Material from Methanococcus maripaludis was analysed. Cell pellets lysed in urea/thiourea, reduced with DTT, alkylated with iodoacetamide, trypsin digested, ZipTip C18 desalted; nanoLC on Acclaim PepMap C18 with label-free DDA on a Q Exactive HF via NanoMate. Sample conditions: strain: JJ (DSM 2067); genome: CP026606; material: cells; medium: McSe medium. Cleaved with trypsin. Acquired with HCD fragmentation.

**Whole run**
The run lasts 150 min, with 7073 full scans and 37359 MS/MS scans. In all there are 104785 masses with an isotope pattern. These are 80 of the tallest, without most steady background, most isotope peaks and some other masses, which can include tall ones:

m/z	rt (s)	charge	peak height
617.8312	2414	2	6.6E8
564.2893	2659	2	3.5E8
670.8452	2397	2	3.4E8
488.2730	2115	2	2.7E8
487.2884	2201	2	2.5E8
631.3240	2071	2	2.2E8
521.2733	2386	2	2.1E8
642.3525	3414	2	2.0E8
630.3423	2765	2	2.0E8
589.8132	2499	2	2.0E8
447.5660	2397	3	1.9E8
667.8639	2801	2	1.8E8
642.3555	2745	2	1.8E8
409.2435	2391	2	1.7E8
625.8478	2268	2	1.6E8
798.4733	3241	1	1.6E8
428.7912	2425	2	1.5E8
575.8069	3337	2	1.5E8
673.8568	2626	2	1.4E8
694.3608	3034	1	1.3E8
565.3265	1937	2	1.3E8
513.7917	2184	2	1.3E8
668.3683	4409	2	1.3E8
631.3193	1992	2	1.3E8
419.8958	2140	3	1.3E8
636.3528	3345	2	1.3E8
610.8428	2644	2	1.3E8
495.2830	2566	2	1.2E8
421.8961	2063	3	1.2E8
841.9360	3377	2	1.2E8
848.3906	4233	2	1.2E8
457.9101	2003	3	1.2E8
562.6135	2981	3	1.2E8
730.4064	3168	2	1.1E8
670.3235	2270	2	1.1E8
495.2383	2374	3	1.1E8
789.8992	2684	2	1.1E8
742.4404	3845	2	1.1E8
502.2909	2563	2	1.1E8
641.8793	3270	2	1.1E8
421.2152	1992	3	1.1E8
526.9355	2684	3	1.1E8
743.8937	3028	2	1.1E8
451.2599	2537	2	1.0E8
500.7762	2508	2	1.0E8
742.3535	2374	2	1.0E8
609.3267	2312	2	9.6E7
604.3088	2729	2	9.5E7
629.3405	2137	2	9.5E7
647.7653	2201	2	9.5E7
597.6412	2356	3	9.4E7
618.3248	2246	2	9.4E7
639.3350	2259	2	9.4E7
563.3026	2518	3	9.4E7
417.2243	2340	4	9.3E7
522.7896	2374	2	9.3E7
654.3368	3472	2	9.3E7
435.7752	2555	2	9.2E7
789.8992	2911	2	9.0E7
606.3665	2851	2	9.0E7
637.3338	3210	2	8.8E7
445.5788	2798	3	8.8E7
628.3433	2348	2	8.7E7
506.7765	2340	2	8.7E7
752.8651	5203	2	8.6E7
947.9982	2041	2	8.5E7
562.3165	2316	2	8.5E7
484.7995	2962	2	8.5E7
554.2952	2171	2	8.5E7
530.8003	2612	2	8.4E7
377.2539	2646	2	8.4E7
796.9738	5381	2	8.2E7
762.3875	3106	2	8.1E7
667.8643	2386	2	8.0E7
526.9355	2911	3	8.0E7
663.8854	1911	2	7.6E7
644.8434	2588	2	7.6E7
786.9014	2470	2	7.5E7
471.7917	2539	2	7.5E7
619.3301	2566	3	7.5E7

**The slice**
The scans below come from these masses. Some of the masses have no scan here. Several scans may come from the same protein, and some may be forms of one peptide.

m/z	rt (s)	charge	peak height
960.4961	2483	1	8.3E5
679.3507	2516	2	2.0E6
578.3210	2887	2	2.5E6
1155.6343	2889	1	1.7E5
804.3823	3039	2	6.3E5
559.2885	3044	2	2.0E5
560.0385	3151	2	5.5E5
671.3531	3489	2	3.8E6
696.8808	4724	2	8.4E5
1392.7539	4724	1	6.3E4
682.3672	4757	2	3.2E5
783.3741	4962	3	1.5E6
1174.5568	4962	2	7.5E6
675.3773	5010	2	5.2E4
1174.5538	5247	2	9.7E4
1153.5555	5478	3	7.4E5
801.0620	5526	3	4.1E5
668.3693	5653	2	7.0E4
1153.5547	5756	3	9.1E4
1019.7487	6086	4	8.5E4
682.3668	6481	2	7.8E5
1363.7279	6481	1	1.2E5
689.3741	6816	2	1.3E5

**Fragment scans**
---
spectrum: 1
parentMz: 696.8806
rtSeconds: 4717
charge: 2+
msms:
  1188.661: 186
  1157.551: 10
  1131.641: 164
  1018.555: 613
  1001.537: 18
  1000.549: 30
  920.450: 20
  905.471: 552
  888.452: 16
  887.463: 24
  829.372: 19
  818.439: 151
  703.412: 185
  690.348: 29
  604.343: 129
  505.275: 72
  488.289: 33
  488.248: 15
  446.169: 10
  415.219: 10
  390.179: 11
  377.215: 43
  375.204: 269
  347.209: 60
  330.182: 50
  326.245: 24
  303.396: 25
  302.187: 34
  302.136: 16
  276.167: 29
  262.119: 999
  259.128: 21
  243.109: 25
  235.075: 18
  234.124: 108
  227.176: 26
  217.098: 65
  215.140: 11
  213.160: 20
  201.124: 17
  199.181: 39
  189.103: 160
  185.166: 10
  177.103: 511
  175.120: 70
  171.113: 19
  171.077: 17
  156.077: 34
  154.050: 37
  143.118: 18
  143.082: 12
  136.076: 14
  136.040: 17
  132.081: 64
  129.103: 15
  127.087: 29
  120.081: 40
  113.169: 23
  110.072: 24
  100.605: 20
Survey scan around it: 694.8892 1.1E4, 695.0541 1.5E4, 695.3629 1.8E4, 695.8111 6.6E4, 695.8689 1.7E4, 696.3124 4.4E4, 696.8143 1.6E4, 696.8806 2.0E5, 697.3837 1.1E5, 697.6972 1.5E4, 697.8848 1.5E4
Rank 1: (+57.02)-FGILSDVVQTTR 0.85
Protein: Methyl-coenzyme M reductase subunit alpha (mcrA, A0A7J9PKB0)
Peak annotations: F immonium = 120.08 | internal-GI-28 = 143.12 | internal-GI = 171.11 | y1 = 175.12 | a1 = 177.10 | internal-IL-28 = 199.18 | internal-LS = 201.12 | internal-IL = 227.18 | a2 = 234.12 | b2 = 262.12 | y2 = 276.17 | internal-SDV = 302.14 | a3 = 347.21 | b3 = 375.20 | y3 = 377.22 | internal-LSDV = 415.22 | y4-17 = 488.25 | b4 = 488.29 | y4 = 505.28 | y5 = 604.34 | b6 = 690.35 | y6 = 703.41 | y7 = 818.44 | y8-18 = 887.46 | y8-17 = 888.45 | y8 = 905.47 | y9-18 = 1000.55 | y9-17 = 1001.54 | y9 = 1018.56 | y10 = 1131.64 | y11 = 1188.66

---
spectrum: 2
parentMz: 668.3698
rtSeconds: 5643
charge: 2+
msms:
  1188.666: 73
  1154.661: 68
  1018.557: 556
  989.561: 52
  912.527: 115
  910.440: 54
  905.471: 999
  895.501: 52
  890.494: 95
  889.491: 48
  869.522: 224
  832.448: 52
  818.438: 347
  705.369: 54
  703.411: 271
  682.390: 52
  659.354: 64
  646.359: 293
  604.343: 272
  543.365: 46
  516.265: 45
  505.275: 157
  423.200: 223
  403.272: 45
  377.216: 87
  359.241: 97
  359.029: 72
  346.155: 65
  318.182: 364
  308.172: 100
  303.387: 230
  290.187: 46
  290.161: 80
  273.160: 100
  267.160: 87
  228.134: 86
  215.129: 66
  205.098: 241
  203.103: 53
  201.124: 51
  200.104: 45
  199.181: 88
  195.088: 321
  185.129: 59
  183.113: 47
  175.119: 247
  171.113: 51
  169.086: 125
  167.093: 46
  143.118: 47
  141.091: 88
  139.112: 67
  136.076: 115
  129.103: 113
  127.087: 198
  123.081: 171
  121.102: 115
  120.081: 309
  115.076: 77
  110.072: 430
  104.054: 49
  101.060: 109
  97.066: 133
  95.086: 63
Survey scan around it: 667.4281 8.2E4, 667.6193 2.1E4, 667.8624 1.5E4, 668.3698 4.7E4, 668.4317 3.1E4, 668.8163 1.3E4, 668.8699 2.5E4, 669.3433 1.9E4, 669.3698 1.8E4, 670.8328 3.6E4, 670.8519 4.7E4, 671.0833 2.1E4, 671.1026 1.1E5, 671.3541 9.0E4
Compared with scan 1, the neutral mass is about 57.02 Da lighter. Recurring here: scan 1's y3, y4, y5, y6, y7, y8, y9 and y11. Shifted by that mass: that scan's b2 to 205.10, b3 to 318.18.
Rank 1: FGILSDVVQTTR 0.99
Protein: Methyl-coenzyme M reductase subunit alpha (mcrA, A0A7J9PKB0)
Peak annotations: F immonium = 120.08 | internal-GI-28 = 143.12 | internal-GI = 171.11 | y1 = 175.12 | internal-LS-18 = 183.11 | internal-LS = 201.12 | internal-TT = 203.10 | b2 = 205.10 | internal-VQ = 228.13 | a3 = 290.19 | b3 = 318.18 | y3 = 377.22 | y4 = 505.28 | y5 = 604.34 | y6 = 703.41 | y7 = 818.44 | y8 = 905.47 | y9 = 1018.56 | y11 = 1188.67

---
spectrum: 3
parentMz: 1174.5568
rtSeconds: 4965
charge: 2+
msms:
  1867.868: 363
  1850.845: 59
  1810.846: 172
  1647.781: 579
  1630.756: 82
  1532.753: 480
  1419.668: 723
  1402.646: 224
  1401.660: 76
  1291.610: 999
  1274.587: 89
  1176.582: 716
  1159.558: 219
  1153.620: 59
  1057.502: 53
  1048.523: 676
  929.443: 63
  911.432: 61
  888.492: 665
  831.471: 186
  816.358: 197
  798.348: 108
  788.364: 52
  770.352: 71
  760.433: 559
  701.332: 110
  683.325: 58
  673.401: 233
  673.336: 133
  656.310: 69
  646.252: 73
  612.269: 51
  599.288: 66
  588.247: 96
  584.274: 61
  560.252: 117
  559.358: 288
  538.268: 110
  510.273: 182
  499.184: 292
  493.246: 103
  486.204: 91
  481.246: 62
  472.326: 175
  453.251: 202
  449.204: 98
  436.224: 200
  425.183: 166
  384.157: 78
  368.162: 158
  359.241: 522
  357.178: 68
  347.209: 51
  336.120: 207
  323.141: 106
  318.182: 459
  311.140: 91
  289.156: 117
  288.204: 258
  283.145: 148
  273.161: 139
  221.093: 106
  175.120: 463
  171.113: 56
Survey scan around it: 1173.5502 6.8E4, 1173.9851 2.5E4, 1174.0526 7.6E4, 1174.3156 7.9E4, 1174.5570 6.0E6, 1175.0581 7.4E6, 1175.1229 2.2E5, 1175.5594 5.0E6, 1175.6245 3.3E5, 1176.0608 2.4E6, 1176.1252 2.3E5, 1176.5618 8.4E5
Rank 1: LGFYGYDLQDQC(+57.02)GASNSLAIR 0.99
Protein: Methyl-coenzyme M reductase subunit alpha (mcrA, A0A7J9PKB0)
Peak annotations: b2 = 171.11 | y1 = 175.12 | internal-YG = 221.09 | internal-FY-28 = 283.15 | y2 = 288.20 | internal-FY = 311.14 | b3 = 318.18 | internal-GYD = 336.12 | internal-DLQ = 357.18 | y3 = 359.24 | internal-GFY = 368.16 | internal-YGY = 384.16 | internal-GFYG = 425.18 | internal-GYDL = 449.20 | a4 = 453.25 | y4 = 472.33 | b4 = 481.25 | internal-YGYD = 499.18 | a5 = 510.27 | b5 = 538.27 | y5 = 559.36 | a6 = 673.34 | y6 = 673.40 | b6-18 = 683.33 | b6 = 701.33 | y7 = 760.43 | a7 = 788.36 | b7-18 = 798.35 | b7 = 816.36 | y8 = 831.47 | y9 = 888.49 | b8-18 = 911.43 | b8 = 929.44 | y10 = 1048.52 | b9 = 1057.50 | y11-17 = 1159.56 | y11 = 1176.58 | y12-17 = 1274.59 | y12 = 1291.61 | y13-18 = 1401.66 | y13-17 = 1402.65 | y13 = 1419.67 | y14 = 1532.75 | y15-17 = 1630.76 | y15 = 1647.78 | y16 = 1810.85 | y17-17 = 1850.85 | y17 = 1867.87

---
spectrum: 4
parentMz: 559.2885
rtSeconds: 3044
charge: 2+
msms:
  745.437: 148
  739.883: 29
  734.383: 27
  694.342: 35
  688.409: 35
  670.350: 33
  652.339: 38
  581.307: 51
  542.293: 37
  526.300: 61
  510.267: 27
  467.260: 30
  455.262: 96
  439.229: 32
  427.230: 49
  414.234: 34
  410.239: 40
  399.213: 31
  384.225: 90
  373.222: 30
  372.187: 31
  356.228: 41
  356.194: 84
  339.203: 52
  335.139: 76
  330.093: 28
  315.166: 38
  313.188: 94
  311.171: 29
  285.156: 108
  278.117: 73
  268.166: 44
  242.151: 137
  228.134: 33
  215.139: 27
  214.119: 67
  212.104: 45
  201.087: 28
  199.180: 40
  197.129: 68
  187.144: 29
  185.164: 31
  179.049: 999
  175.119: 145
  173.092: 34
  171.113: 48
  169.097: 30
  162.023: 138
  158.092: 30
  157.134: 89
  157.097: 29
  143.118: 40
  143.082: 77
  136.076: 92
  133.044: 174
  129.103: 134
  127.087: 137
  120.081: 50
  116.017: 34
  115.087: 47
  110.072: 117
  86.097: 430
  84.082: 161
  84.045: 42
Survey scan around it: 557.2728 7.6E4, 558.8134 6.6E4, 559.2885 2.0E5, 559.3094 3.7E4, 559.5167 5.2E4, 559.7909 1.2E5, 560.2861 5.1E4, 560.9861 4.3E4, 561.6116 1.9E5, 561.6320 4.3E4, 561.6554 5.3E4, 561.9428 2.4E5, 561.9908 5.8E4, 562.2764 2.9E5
Rank 1: AAVAAAASGIGVC(+57.02) 0.99
Protein: Methyl-coenzyme M reductase subunit alpha (mcrA, A0A7J9PKB0)
Peak annotations: L/I immonium = 86.10 | a2 = 115.09 | internal-GV-28 = 129.10 | C(cam) immonium = 133.04 | b2 = 143.08 | internal-AV-28 = 143.12 | internal-GV = 157.10 | internal-AV = 171.11 | y1 = 179.05 | internal-AAA = 214.12 | internal-GIG = 228.13 | b3 = 242.15 | y2 = 278.12 | internal-AAAA = 285.16 | b4 = 313.19 | internal-SGIG = 315.17 | y3 = 335.14 | a5 = 356.23 | b5 = 384.23 | b6 = 455.26 | b7 = 526.30 | b9-18 = 652.34 | b9 = 670.35

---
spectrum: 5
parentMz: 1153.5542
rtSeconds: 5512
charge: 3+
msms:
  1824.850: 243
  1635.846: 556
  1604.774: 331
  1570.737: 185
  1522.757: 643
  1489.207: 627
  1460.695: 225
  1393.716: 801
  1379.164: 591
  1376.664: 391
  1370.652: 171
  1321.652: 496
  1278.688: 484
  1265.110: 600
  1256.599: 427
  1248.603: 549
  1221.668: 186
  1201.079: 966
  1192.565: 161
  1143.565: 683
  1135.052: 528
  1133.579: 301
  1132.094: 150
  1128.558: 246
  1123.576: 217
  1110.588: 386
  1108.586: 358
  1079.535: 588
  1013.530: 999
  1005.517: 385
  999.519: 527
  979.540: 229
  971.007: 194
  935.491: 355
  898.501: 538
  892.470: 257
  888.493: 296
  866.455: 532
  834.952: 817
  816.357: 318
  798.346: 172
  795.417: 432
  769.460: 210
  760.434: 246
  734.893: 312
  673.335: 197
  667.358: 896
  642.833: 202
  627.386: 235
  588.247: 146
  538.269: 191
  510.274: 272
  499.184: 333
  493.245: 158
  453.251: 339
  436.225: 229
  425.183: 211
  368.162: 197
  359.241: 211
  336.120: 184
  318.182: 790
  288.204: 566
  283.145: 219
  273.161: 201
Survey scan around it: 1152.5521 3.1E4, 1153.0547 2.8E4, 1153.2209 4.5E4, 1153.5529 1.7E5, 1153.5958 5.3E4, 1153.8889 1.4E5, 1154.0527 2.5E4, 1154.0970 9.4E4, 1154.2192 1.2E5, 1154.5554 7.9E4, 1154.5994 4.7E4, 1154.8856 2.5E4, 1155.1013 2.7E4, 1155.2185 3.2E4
Rank 1: LGFYGYDLQDQC(+57.02)GASNSLAIRN(+0.98)DEAAPLELR as its M+1 isotope 0.90
Protein: Methyl-coenzyme M reductase subunit alpha (mcrA, A0A7J9PKB0)
Peak annotations: y2 = 288.20 | b3 = 318.18 | internal-GYD = 336.12 | internal-GFY = 368.16 | internal-GFYG = 425.18 | internal-YGYD = 499.18 | a5 = 510.27 | b5 = 538.27 | y5 = 627.39 | y11(2+) = 642.83 | y13(2+) = 734.89 | y7 = 769.46 | b7-18 = 798.35 | b7 = 816.36 | y15(2+) = 834.95 | y8 = 898.50 | y17(2+) = 935.49 | y18(2+) = 971.01 | y19(2+) = 999.52 | y9 = 1013.53 | y20(2+) = 1079.54 | y10 = 1128.56 | y21-17(2+) = 1135.05 | y21(2+) = 1143.57 | y22-17(2+) = 1192.57 | y22(2+) = 1201.08 | y23-17(2+) = 1256.60 | y23(2+) = 1265.11 | y24(2+) = 1321.65 | y25-17(2+) = 1370.65 | y25(2+) = 1379.16 | y26(2+) = 1460.70 | y27(2+) = 1489.21 | y28(2+) = 1570.74

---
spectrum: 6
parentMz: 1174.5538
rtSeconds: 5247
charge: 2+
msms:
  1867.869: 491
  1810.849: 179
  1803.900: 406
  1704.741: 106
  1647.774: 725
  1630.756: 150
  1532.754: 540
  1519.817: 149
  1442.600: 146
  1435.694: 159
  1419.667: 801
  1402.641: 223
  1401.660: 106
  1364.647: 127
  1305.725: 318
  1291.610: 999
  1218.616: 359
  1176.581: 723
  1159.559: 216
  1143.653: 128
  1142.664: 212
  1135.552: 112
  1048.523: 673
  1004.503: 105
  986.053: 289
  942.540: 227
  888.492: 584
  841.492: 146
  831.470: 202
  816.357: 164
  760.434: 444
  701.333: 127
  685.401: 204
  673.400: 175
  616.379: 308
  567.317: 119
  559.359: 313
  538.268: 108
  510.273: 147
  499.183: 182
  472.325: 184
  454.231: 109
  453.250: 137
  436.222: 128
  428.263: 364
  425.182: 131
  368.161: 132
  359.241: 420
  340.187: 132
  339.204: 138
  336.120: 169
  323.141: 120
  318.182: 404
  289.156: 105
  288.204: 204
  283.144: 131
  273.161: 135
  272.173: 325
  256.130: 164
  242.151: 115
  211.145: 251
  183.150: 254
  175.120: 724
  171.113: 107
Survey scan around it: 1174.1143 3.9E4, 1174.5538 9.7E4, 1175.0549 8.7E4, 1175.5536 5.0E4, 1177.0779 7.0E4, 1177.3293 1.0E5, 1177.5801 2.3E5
The same precursor as scan 3, but 5 min later. Recurring here: that scan's y10, y11, y12, y13, y14, y15, y16 and y17.
Rank 1: LGFYGYDLQDQC(+57.02)GASNSLAIR 0.99
Protein: Methyl-coenzyme M reductase subunit alpha (mcrA, A0A7J9PKB0)
Peak annotations: b2 = 171.11 | y1 = 175.12 | internal-LQ = 242.15 | y2 = 288.20 | b3 = 318.18 | internal-GYD = 336.12 | y3 = 359.24 | internal-GFY = 368.16 | internal-GFYG = 425.18 | y4 = 472.33 | internal-YGYD = 499.18 | a5 = 510.27 | b5 = 538.27 | y5 = 559.36 | y6 = 673.40 | b6 = 701.33 | y7 = 760.43 | b7 = 816.36 | y8 = 831.47 | y9 = 888.49 | y10 = 1048.52 | y11-17 = 1159.56 | y11 = 1176.58 | y12 = 1291.61 | y13-18 = 1401.66 | y13-17 = 1402.64 | y13 = 1419.67 | b12-18 = 1442.60 | y14 = 1532.75 | y15-17 = 1630.76 | y15 = 1647.77 | y16 = 1810.85 | y17 = 1867.87

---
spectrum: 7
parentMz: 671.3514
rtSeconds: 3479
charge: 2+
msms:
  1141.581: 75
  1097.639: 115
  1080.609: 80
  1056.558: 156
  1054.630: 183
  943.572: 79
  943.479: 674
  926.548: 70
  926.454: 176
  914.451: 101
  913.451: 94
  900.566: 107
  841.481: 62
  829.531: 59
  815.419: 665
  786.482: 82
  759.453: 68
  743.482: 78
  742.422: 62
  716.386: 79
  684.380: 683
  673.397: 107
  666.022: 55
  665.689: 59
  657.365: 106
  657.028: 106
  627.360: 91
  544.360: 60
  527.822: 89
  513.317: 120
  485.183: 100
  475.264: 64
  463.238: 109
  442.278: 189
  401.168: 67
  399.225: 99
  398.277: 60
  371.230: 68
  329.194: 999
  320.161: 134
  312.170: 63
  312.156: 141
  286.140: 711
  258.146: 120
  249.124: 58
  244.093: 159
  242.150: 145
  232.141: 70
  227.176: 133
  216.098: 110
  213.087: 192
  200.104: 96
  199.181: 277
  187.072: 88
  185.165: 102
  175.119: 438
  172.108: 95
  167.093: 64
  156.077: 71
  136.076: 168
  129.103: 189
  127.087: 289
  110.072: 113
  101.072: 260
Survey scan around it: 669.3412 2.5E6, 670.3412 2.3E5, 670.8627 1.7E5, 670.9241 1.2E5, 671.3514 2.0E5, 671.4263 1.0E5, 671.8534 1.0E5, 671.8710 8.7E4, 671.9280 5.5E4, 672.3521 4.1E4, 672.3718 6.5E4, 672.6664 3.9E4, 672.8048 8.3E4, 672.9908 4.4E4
Rank 1: ADVIQMGNALPGR 0.99
Protein: Methyl-coenzyme M reductase subunit alpha (mcrA, A0A7J9PKB0)
Peak annotations: Q immonium = 101.07 | y1 = 175.12 | b2 = 187.07 | y2 = 232.14 | internal-IQ = 242.15 | a3 = 258.15 | b3 = 286.14 | y3-17 = 312.17 | y3 = 329.19 | a4 = 371.23 | b4 = 399.23 | y4 = 442.28 | y5 = 513.32 | y6 = 627.36 | y7 = 684.38 | y8 = 815.42 | y9-17 = 926.45 | y9 = 943.48 | y10 = 1056.56

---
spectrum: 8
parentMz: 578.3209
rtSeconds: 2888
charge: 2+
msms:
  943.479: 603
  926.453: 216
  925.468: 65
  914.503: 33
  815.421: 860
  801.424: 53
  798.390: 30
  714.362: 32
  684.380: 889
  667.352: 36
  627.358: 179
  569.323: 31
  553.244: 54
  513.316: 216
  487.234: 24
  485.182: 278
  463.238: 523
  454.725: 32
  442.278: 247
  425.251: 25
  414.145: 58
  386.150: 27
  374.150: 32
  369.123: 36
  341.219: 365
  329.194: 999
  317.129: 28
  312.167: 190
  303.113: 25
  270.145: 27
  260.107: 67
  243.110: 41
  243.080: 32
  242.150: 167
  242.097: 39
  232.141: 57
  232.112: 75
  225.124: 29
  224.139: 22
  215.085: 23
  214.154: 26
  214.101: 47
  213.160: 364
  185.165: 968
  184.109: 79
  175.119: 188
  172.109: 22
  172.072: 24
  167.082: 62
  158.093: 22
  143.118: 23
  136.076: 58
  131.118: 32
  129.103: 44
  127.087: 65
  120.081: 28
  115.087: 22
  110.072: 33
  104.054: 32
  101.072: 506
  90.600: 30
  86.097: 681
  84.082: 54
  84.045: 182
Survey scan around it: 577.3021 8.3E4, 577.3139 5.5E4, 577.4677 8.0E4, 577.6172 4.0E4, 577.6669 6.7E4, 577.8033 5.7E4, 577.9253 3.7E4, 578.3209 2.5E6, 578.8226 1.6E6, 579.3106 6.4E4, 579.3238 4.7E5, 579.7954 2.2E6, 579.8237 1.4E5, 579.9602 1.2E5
Compared with scan 7, this peptide measures about 186.06 Da lighter. Shared peaks include that scan's y2, y3, y4, y5, y6, y7, y8 and y9. Shifted by that mass: that scan's b4 to 213.16 (b2 here).
Rank 1: VIQMGNALPGR 0.99
Protein: Methyl-coenzyme M reductase subunit alpha (mcrA, A0A7J9PKB0)
Peak annotations: Q-17 immonium = 84.05 | L/I immonium = 86.10 | Q immonium = 101.07 | M immonium = 104.05 | y1-17 = 158.09 | internal-GN = 172.07 | y1 = 175.12 | a2 = 185.17 | b2 = 213.16 | internal-IQ-28 = 214.15 | internal-QM-28 = 232.11 | y2 = 232.14 | internal-IQ = 242.15 | internal-GNA = 243.11 | internal-QM = 260.11 | internal-MGN = 303.11 | y3-17 = 312.17 | internal-QMG = 317.13 | y3 = 329.19 | b3 = 341.22 | internal-MGNA = 374.15 | y4-17 = 425.25 | y4 = 442.28 | y5 = 513.32 | y6 = 627.36 | y7-17 = 667.35 | y7 = 684.38 | b7 = 714.36 | y8-17 = 798.39 | y8 = 815.42 | y9-17 = 926.45 | y9 = 943.48

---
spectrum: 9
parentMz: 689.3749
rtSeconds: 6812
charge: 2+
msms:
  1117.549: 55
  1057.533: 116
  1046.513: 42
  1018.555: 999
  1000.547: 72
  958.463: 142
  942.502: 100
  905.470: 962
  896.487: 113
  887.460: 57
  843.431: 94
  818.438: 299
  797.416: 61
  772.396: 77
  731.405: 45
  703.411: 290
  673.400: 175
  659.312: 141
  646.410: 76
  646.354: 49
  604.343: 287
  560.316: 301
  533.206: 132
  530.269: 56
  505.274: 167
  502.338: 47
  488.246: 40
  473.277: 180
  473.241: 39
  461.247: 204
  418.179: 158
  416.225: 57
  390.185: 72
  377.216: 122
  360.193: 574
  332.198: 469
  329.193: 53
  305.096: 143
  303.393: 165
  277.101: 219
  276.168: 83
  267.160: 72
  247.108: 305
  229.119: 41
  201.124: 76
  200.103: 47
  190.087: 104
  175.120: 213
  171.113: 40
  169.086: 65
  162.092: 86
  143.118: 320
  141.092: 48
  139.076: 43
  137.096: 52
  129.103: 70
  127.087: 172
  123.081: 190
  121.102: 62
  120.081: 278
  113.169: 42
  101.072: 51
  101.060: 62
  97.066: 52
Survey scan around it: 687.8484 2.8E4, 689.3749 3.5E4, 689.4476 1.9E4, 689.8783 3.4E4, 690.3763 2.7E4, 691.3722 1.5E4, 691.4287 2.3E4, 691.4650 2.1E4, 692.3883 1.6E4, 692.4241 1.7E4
Relative to scan 1, this peptide measures about 15.01 Da lighter. Recurring here: scan 1's y2, y3, y4, y5, y6, y7, y8 and y9. Shifted by that mass: scan 1's b2 to 247.11, b3 to 360.19, b4 to 473.28.
Rank 1: (+42.01)-FGILSDVVQTTR 0.90
Protein: Methyl-coenzyme M reductase subunit alpha (mcrA, A0A7J9PKB0)
Peak annotations: Q immonium = 101.07 | F immonium = 120.08 | internal-GI-28 = 143.12 | a1 = 162.09 | internal-GI = 171.11 | y1 = 175.12 | b1 = 190.09 | internal-LS = 201.12 | b2 = 247.11 | y2 = 276.17 | a3 = 332.20 | b3 = 360.19 | y3 = 377.22 | b4 = 473.28 | y4-17 = 488.25 | y4 = 505.27 | y5 = 604.34 | y6 = 703.41 | y7 = 818.44 | y8-18 = 887.46 | y8 = 905.47 | y9-18 = 1000.55 | y9 = 1018.56

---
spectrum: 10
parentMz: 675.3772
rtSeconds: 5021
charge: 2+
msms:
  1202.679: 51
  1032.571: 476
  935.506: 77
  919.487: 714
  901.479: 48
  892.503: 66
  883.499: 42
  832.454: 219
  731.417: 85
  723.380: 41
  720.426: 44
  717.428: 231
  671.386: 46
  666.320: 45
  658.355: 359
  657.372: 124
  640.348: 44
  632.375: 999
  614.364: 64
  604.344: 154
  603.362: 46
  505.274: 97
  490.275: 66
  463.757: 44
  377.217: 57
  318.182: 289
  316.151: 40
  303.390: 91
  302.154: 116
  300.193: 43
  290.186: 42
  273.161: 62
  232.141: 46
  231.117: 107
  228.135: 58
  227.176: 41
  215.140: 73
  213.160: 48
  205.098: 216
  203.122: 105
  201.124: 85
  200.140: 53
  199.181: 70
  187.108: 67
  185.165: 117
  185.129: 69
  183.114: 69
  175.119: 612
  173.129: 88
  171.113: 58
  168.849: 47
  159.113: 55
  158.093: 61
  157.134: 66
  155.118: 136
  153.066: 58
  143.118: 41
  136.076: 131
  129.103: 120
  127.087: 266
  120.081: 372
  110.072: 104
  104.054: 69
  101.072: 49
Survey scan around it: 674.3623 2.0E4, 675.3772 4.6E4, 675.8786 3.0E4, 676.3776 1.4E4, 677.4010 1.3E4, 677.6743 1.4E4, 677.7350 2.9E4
Rank 1: unidentified

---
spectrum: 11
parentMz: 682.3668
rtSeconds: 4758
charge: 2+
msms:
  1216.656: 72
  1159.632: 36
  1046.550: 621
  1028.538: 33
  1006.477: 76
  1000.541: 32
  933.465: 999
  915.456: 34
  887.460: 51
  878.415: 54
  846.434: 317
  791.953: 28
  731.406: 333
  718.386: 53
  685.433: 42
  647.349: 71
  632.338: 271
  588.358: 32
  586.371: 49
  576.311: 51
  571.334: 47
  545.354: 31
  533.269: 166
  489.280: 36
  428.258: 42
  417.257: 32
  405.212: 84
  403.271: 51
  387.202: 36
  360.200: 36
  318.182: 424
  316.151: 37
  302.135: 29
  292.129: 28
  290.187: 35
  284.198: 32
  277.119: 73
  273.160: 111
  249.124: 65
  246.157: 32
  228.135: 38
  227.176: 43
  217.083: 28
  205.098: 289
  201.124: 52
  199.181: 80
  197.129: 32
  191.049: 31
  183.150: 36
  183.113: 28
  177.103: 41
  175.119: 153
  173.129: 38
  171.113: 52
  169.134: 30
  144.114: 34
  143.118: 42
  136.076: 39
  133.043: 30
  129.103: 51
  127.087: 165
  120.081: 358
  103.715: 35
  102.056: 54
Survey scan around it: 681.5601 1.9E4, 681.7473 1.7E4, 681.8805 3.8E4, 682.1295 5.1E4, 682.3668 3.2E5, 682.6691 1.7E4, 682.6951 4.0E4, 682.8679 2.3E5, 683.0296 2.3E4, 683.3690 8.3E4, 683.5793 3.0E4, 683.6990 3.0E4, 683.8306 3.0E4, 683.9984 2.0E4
Rank 1: FGILSDVVQT(+27.99)TR 0.45 / FGILSDVVQTT(+27.99)R 0.45
Too few site-determining ions to place the modification firmly.
Protein: Methyl-coenzyme M reductase subunit alpha (mcrA, A0A7J9PKB0)
Peak annotations under the best match: F immonium = 120.08 | internal-GI-28 = 143.12 | internal-GI = 171.11 | internal-LS-28 = 173.13 | y1 = 175.12 | a2 = 177.10 | internal-LS-18 = 183.11 | internal-IL-28 = 199.18 | internal-LS = 201.12 | b2 = 205.10 | internal-IL = 227.18 | internal-VQ = 228.14 | internal-GIL = 284.20 | a3 = 290.19 | internal-SDV = 302.14 | internal-LSD = 316.15 | b3 = 318.18 | y3-18 = 387.20 | y3 = 405.21 | y4 = 533.27 | y5 = 632.34 | y6 = 731.41 | y7 = 846.43 | y8-18 = 915.46 | y8 = 933.47 | y9-18 = 1028.54 | y9 = 1046.55 | y10 = 1159.63 | y11 = 1216.66

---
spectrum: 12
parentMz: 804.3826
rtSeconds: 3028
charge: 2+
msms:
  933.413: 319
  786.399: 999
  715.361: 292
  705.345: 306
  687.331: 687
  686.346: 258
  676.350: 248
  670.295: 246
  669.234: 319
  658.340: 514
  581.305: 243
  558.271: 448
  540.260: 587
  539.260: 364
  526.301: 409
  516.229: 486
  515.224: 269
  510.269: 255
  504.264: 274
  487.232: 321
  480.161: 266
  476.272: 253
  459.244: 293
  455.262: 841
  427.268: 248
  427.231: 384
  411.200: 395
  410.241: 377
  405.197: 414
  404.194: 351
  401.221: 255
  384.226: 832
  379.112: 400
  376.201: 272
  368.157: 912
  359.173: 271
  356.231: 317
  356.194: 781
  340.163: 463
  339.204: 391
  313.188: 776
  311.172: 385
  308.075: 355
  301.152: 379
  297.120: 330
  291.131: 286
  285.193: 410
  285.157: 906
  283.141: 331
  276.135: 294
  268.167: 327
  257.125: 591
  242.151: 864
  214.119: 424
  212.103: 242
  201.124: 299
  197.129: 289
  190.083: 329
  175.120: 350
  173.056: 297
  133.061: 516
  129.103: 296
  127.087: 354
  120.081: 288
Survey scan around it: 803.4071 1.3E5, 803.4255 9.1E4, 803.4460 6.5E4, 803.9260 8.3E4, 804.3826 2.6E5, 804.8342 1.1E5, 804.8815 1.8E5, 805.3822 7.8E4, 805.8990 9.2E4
Compared with scan 4, this peptide measures about 490.19 Da heavier. The peaks in common include that scan's b3, b4, b5, b6 and b7. Shifted by that mass: that scan's y1 to 669.23 (y6 here).
Rank 1: AAVAAAASGIGVC(+57.02)M(+15.99)ATGN 0.99
Protein: Methyl-coenzyme M reductase subunit alpha (mcrA, A0A7J9PKB0)
Peak annotations: y1 = 133.06 | y2-17 = 173.06 | y2 = 190.08 | internal-AAA = 214.12 | b3 = 242.15 | internal-AAAA = 285.16 | a4 = 285.19 | y3 = 291.13 | internal-AAAS = 301.15 | b4 = 313.19 | a5 = 356.23 | internal-C(+57.02)M(+15.99)A = 379.11 | b5 = 384.23 | a6 = 427.27 | b6 = 455.26 | internal-C(+57.02)M(+15.99)AT = 480.16 | b7 = 526.30 | y6 = 669.23

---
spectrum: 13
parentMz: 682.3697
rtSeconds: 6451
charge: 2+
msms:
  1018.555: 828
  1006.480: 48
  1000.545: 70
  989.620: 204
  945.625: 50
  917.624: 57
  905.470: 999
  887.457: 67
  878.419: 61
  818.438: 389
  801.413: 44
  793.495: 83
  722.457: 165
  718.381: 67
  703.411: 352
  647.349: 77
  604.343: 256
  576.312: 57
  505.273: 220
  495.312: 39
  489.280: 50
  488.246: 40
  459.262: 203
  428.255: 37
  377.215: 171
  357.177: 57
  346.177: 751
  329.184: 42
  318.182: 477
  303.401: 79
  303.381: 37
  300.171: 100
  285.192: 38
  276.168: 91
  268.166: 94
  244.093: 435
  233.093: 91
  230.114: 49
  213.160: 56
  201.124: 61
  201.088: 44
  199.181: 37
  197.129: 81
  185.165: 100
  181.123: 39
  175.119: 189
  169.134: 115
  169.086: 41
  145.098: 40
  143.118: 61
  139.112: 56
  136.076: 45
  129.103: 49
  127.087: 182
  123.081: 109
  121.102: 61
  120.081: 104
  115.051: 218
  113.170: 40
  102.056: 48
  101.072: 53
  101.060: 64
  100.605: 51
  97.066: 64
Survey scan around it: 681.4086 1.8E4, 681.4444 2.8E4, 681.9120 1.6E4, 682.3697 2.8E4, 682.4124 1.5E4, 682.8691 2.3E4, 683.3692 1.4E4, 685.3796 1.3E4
Relative to scan 2, this peptide measures about 28.00 Da heavier. Recurring here: that scan's y1, y3, y4, y5, y6, y7, y8 and y9. Moved by the same mass: that scan's b2 to 233.09, b3 to 346.18.
Rank 1: (+27.99)-FGILSDVVQTTR 0.85
Protein: Methyl-coenzyme M reductase subunit alpha (mcrA, A0A7J9PKB0)
Peak annotations: Q immonium = 101.07 | F immonium = 120.08 | y1 = 175.12 | internal-LS = 201.12 | internal-QT = 230.11 | b2 = 233.09 | y2 = 276.17 | a3 = 318.18 | internal-VQT = 329.18 | b3 = 346.18 | y3 = 377.22 | internal-VVQT = 428.26 | b4 = 459.26 | y4-17 = 488.25 | y4 = 505.27 | y5 = 604.34 | y6 = 703.41 | y7-17 = 801.41 | y7 = 818.44 | y8-18 = 887.46 | y8 = 905.47 | y9-18 = 1000.55 | y9 = 1018.56

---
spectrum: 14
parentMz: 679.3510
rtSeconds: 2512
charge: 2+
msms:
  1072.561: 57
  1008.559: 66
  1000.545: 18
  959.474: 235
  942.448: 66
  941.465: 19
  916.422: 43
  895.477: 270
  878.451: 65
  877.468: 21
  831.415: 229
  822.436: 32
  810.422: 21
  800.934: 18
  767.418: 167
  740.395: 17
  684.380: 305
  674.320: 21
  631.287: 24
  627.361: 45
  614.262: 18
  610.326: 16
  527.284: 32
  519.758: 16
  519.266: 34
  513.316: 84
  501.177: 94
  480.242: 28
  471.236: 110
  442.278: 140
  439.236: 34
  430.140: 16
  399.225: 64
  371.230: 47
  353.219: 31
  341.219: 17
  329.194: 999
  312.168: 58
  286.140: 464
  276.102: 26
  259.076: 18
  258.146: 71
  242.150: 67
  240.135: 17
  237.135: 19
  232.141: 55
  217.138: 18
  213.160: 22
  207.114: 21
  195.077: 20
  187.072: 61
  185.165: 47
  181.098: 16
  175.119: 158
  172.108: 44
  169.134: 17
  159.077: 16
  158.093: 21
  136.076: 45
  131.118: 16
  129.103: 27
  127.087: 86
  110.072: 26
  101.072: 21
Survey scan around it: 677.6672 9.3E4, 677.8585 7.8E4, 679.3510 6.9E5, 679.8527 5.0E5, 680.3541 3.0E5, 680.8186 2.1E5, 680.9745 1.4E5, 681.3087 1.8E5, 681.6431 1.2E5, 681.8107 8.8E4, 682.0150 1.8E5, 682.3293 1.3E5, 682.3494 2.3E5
Compared with scan 7, this peptide measures about 16.00 Da heavier. The peaks in common include scan 7's b4, y1, y2, y3, y4, y5, y6 and y7. Shifted by that mass: scan 7's y8 to 831.42, y9 to 959.47, y10 to 1072.56.
Rank 1: ADVIQM(+15.99)GNALPGR 0.99
Protein: Methyl-coenzyme M reductase subunit alpha (mcrA, A0A7J9PKB0)
Peak annotations: Q immonium = 101.07 | y1-17 = 158.09 | a2 = 159.08 | y1 = 175.12 | internal-VI-28 = 185.17 | b2 = 187.07 | internal-VI = 213.16 | y2 = 232.14 | internal-IQ = 242.15 | a3 = 258.15 | internal-QM(+15.99) = 276.10 | b3 = 286.14 | y3-17 = 312.17 | y3 = 329.19 | internal-VIQ = 341.22 | a4 = 371.23 | b4 = 399.23 | y4 = 442.28 | y9(2+) = 480.24 | y5 = 513.32 | b5 = 527.28 | y6-17 = 610.33 | y6 = 627.36 | b6 = 674.32 | y7 = 684.38 | y8-64 = 767.42 | y8 = 831.42 | y9-64 = 895.48 | b9 = 916.42 | y9-17 = 942.45 | y9 = 959.47 | y10-64 = 1008.56 | y10 = 1072.56

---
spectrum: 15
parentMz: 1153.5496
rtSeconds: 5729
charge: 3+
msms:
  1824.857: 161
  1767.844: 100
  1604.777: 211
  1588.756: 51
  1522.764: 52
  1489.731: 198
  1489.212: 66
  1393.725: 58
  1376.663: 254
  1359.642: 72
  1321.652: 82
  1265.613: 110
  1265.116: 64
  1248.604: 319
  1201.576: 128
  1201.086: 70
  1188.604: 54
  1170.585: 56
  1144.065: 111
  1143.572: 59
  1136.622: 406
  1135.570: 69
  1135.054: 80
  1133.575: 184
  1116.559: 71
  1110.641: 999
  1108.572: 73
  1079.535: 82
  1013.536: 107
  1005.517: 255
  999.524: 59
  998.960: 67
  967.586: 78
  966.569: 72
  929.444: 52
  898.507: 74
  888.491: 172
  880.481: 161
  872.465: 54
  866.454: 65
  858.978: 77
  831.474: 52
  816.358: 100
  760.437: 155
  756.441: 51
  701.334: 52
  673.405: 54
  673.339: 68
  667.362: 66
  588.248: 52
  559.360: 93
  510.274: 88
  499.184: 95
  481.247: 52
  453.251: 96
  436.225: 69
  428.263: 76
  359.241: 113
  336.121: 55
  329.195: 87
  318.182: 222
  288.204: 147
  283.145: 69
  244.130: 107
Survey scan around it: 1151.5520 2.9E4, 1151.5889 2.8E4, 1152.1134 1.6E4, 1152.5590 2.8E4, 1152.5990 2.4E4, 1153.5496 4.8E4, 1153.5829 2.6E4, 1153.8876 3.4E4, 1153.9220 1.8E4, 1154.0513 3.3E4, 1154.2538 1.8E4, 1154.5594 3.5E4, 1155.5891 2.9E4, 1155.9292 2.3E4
Rank 1: LGFYGYDLQDQC(+57.02)GASNSLAIRN(+0.98)DEAAPLELR as its M+1 isotope 0.85
Protein: Methyl-coenzyme M reductase subunit alpha (mcrA, A0A7J9PKB0)
Peak annotations: y2 = 288.20 | b3 = 318.18 | internal-GYD = 336.12 | a4 = 453.25 | b4 = 481.25 | internal-YGYD = 499.18 | a6 = 673.34 | b6 = 701.33 | b7 = 816.36 | y8-18 = 880.48 | y8 = 898.51 | b8 = 929.44 | y19(2+) = 999.52 | y9 = 1013.54 | y20(2+) = 1079.54 | y21-17(2+) = 1135.05 | y21(2+) = 1143.57 | y21(2+) M+1 = 1144.07 | y22(2+) = 1201.09 | y23(2+) = 1265.12 | y23(2+) M+1 = 1265.61 | y24(2+) = 1321.65 | y27(2+) = 1489.21

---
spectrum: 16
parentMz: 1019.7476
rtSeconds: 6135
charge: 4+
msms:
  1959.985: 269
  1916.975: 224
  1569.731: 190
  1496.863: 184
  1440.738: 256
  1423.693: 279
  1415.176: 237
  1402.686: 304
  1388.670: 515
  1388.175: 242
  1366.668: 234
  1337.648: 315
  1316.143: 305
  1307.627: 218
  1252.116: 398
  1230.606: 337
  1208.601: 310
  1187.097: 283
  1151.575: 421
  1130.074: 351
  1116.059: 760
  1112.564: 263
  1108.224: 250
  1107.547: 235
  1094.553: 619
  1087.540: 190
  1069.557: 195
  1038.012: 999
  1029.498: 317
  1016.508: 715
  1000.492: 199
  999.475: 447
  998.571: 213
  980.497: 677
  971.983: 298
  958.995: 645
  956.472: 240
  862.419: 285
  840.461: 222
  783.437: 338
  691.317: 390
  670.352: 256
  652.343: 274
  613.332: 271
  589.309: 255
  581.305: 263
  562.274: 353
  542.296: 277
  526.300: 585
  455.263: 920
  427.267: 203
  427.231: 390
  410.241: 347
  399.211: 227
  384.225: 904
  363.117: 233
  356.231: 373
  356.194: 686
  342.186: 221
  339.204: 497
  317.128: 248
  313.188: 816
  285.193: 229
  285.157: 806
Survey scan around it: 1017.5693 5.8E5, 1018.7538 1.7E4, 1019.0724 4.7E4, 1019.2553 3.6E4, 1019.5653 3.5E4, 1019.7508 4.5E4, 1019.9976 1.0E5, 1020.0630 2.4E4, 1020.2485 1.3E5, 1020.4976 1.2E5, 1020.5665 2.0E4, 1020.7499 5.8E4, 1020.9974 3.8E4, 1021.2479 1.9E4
Rank 1: unassigned

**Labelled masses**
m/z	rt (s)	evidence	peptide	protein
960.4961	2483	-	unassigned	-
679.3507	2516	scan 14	ADVIQM(+15.99)GNALPGR	mcrA
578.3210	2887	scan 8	VIQMGNALPGR	mcrA
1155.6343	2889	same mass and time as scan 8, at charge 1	VIQMGNALPGR	mcrA
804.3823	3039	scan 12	AAVAAAASGIGVC(+57.02)M(+15.99)ATGN	mcrA
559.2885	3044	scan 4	AAVAAAASGIGVC(+57.02)	mcrA
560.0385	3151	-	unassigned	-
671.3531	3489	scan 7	ADVIQMGNALPGR	mcrA
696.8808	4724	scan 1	(+57.02)-FGILSDVVQTTR	mcrA
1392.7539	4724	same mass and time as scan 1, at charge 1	(+57.02)-FGILSDVVQTTR	mcrA
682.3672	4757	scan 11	FGILSDVVQT(+27.99)TR (site uncertain)	mcrA
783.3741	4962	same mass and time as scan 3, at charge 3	LGFYGYDLQDQC(+57.02)GASNSLAIR	mcrA
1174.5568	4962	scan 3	LGFYGYDLQDQC(+57.02)GASNSLAIR	mcrA
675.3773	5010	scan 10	unassigned	-
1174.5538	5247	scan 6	LGFYGYDLQDQC(+57.02)GASNSLAIR	mcrA
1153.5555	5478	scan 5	LGFYGYDLQDQC(+57.02)GASNSLAIRN(+0.98)DEAAPLELR as its M+1 isotope	mcrA
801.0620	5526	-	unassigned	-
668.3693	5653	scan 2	FGILSDVVQTTR	mcrA
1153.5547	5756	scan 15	LGFYGYDLQDQC(+57.02)GASNSLAIRN(+0.98)DEAAPLELR as its M+1 isotope	mcrA
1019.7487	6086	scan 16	unassigned	-
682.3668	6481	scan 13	(+27.99)-FGILSDVVQTTR	mcrA
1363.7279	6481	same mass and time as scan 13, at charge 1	(+27.99)-FGILSDVVQTTR	mcrA
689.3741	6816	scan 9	(+42.01)-FGILSDVVQTTR	mcrA

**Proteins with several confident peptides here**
- Scans 1, 2, 3, 4, 5, 6, 7, 8, 9, 11, 12, 13, 14 and 15: 7 peptides of Methyl-coenzyme M reductase subunit alpha (mcrA, A0A7J9PKB0). These scans cover residues 262-274, 287-298, 405-422 and 444-474 of its 553 residues.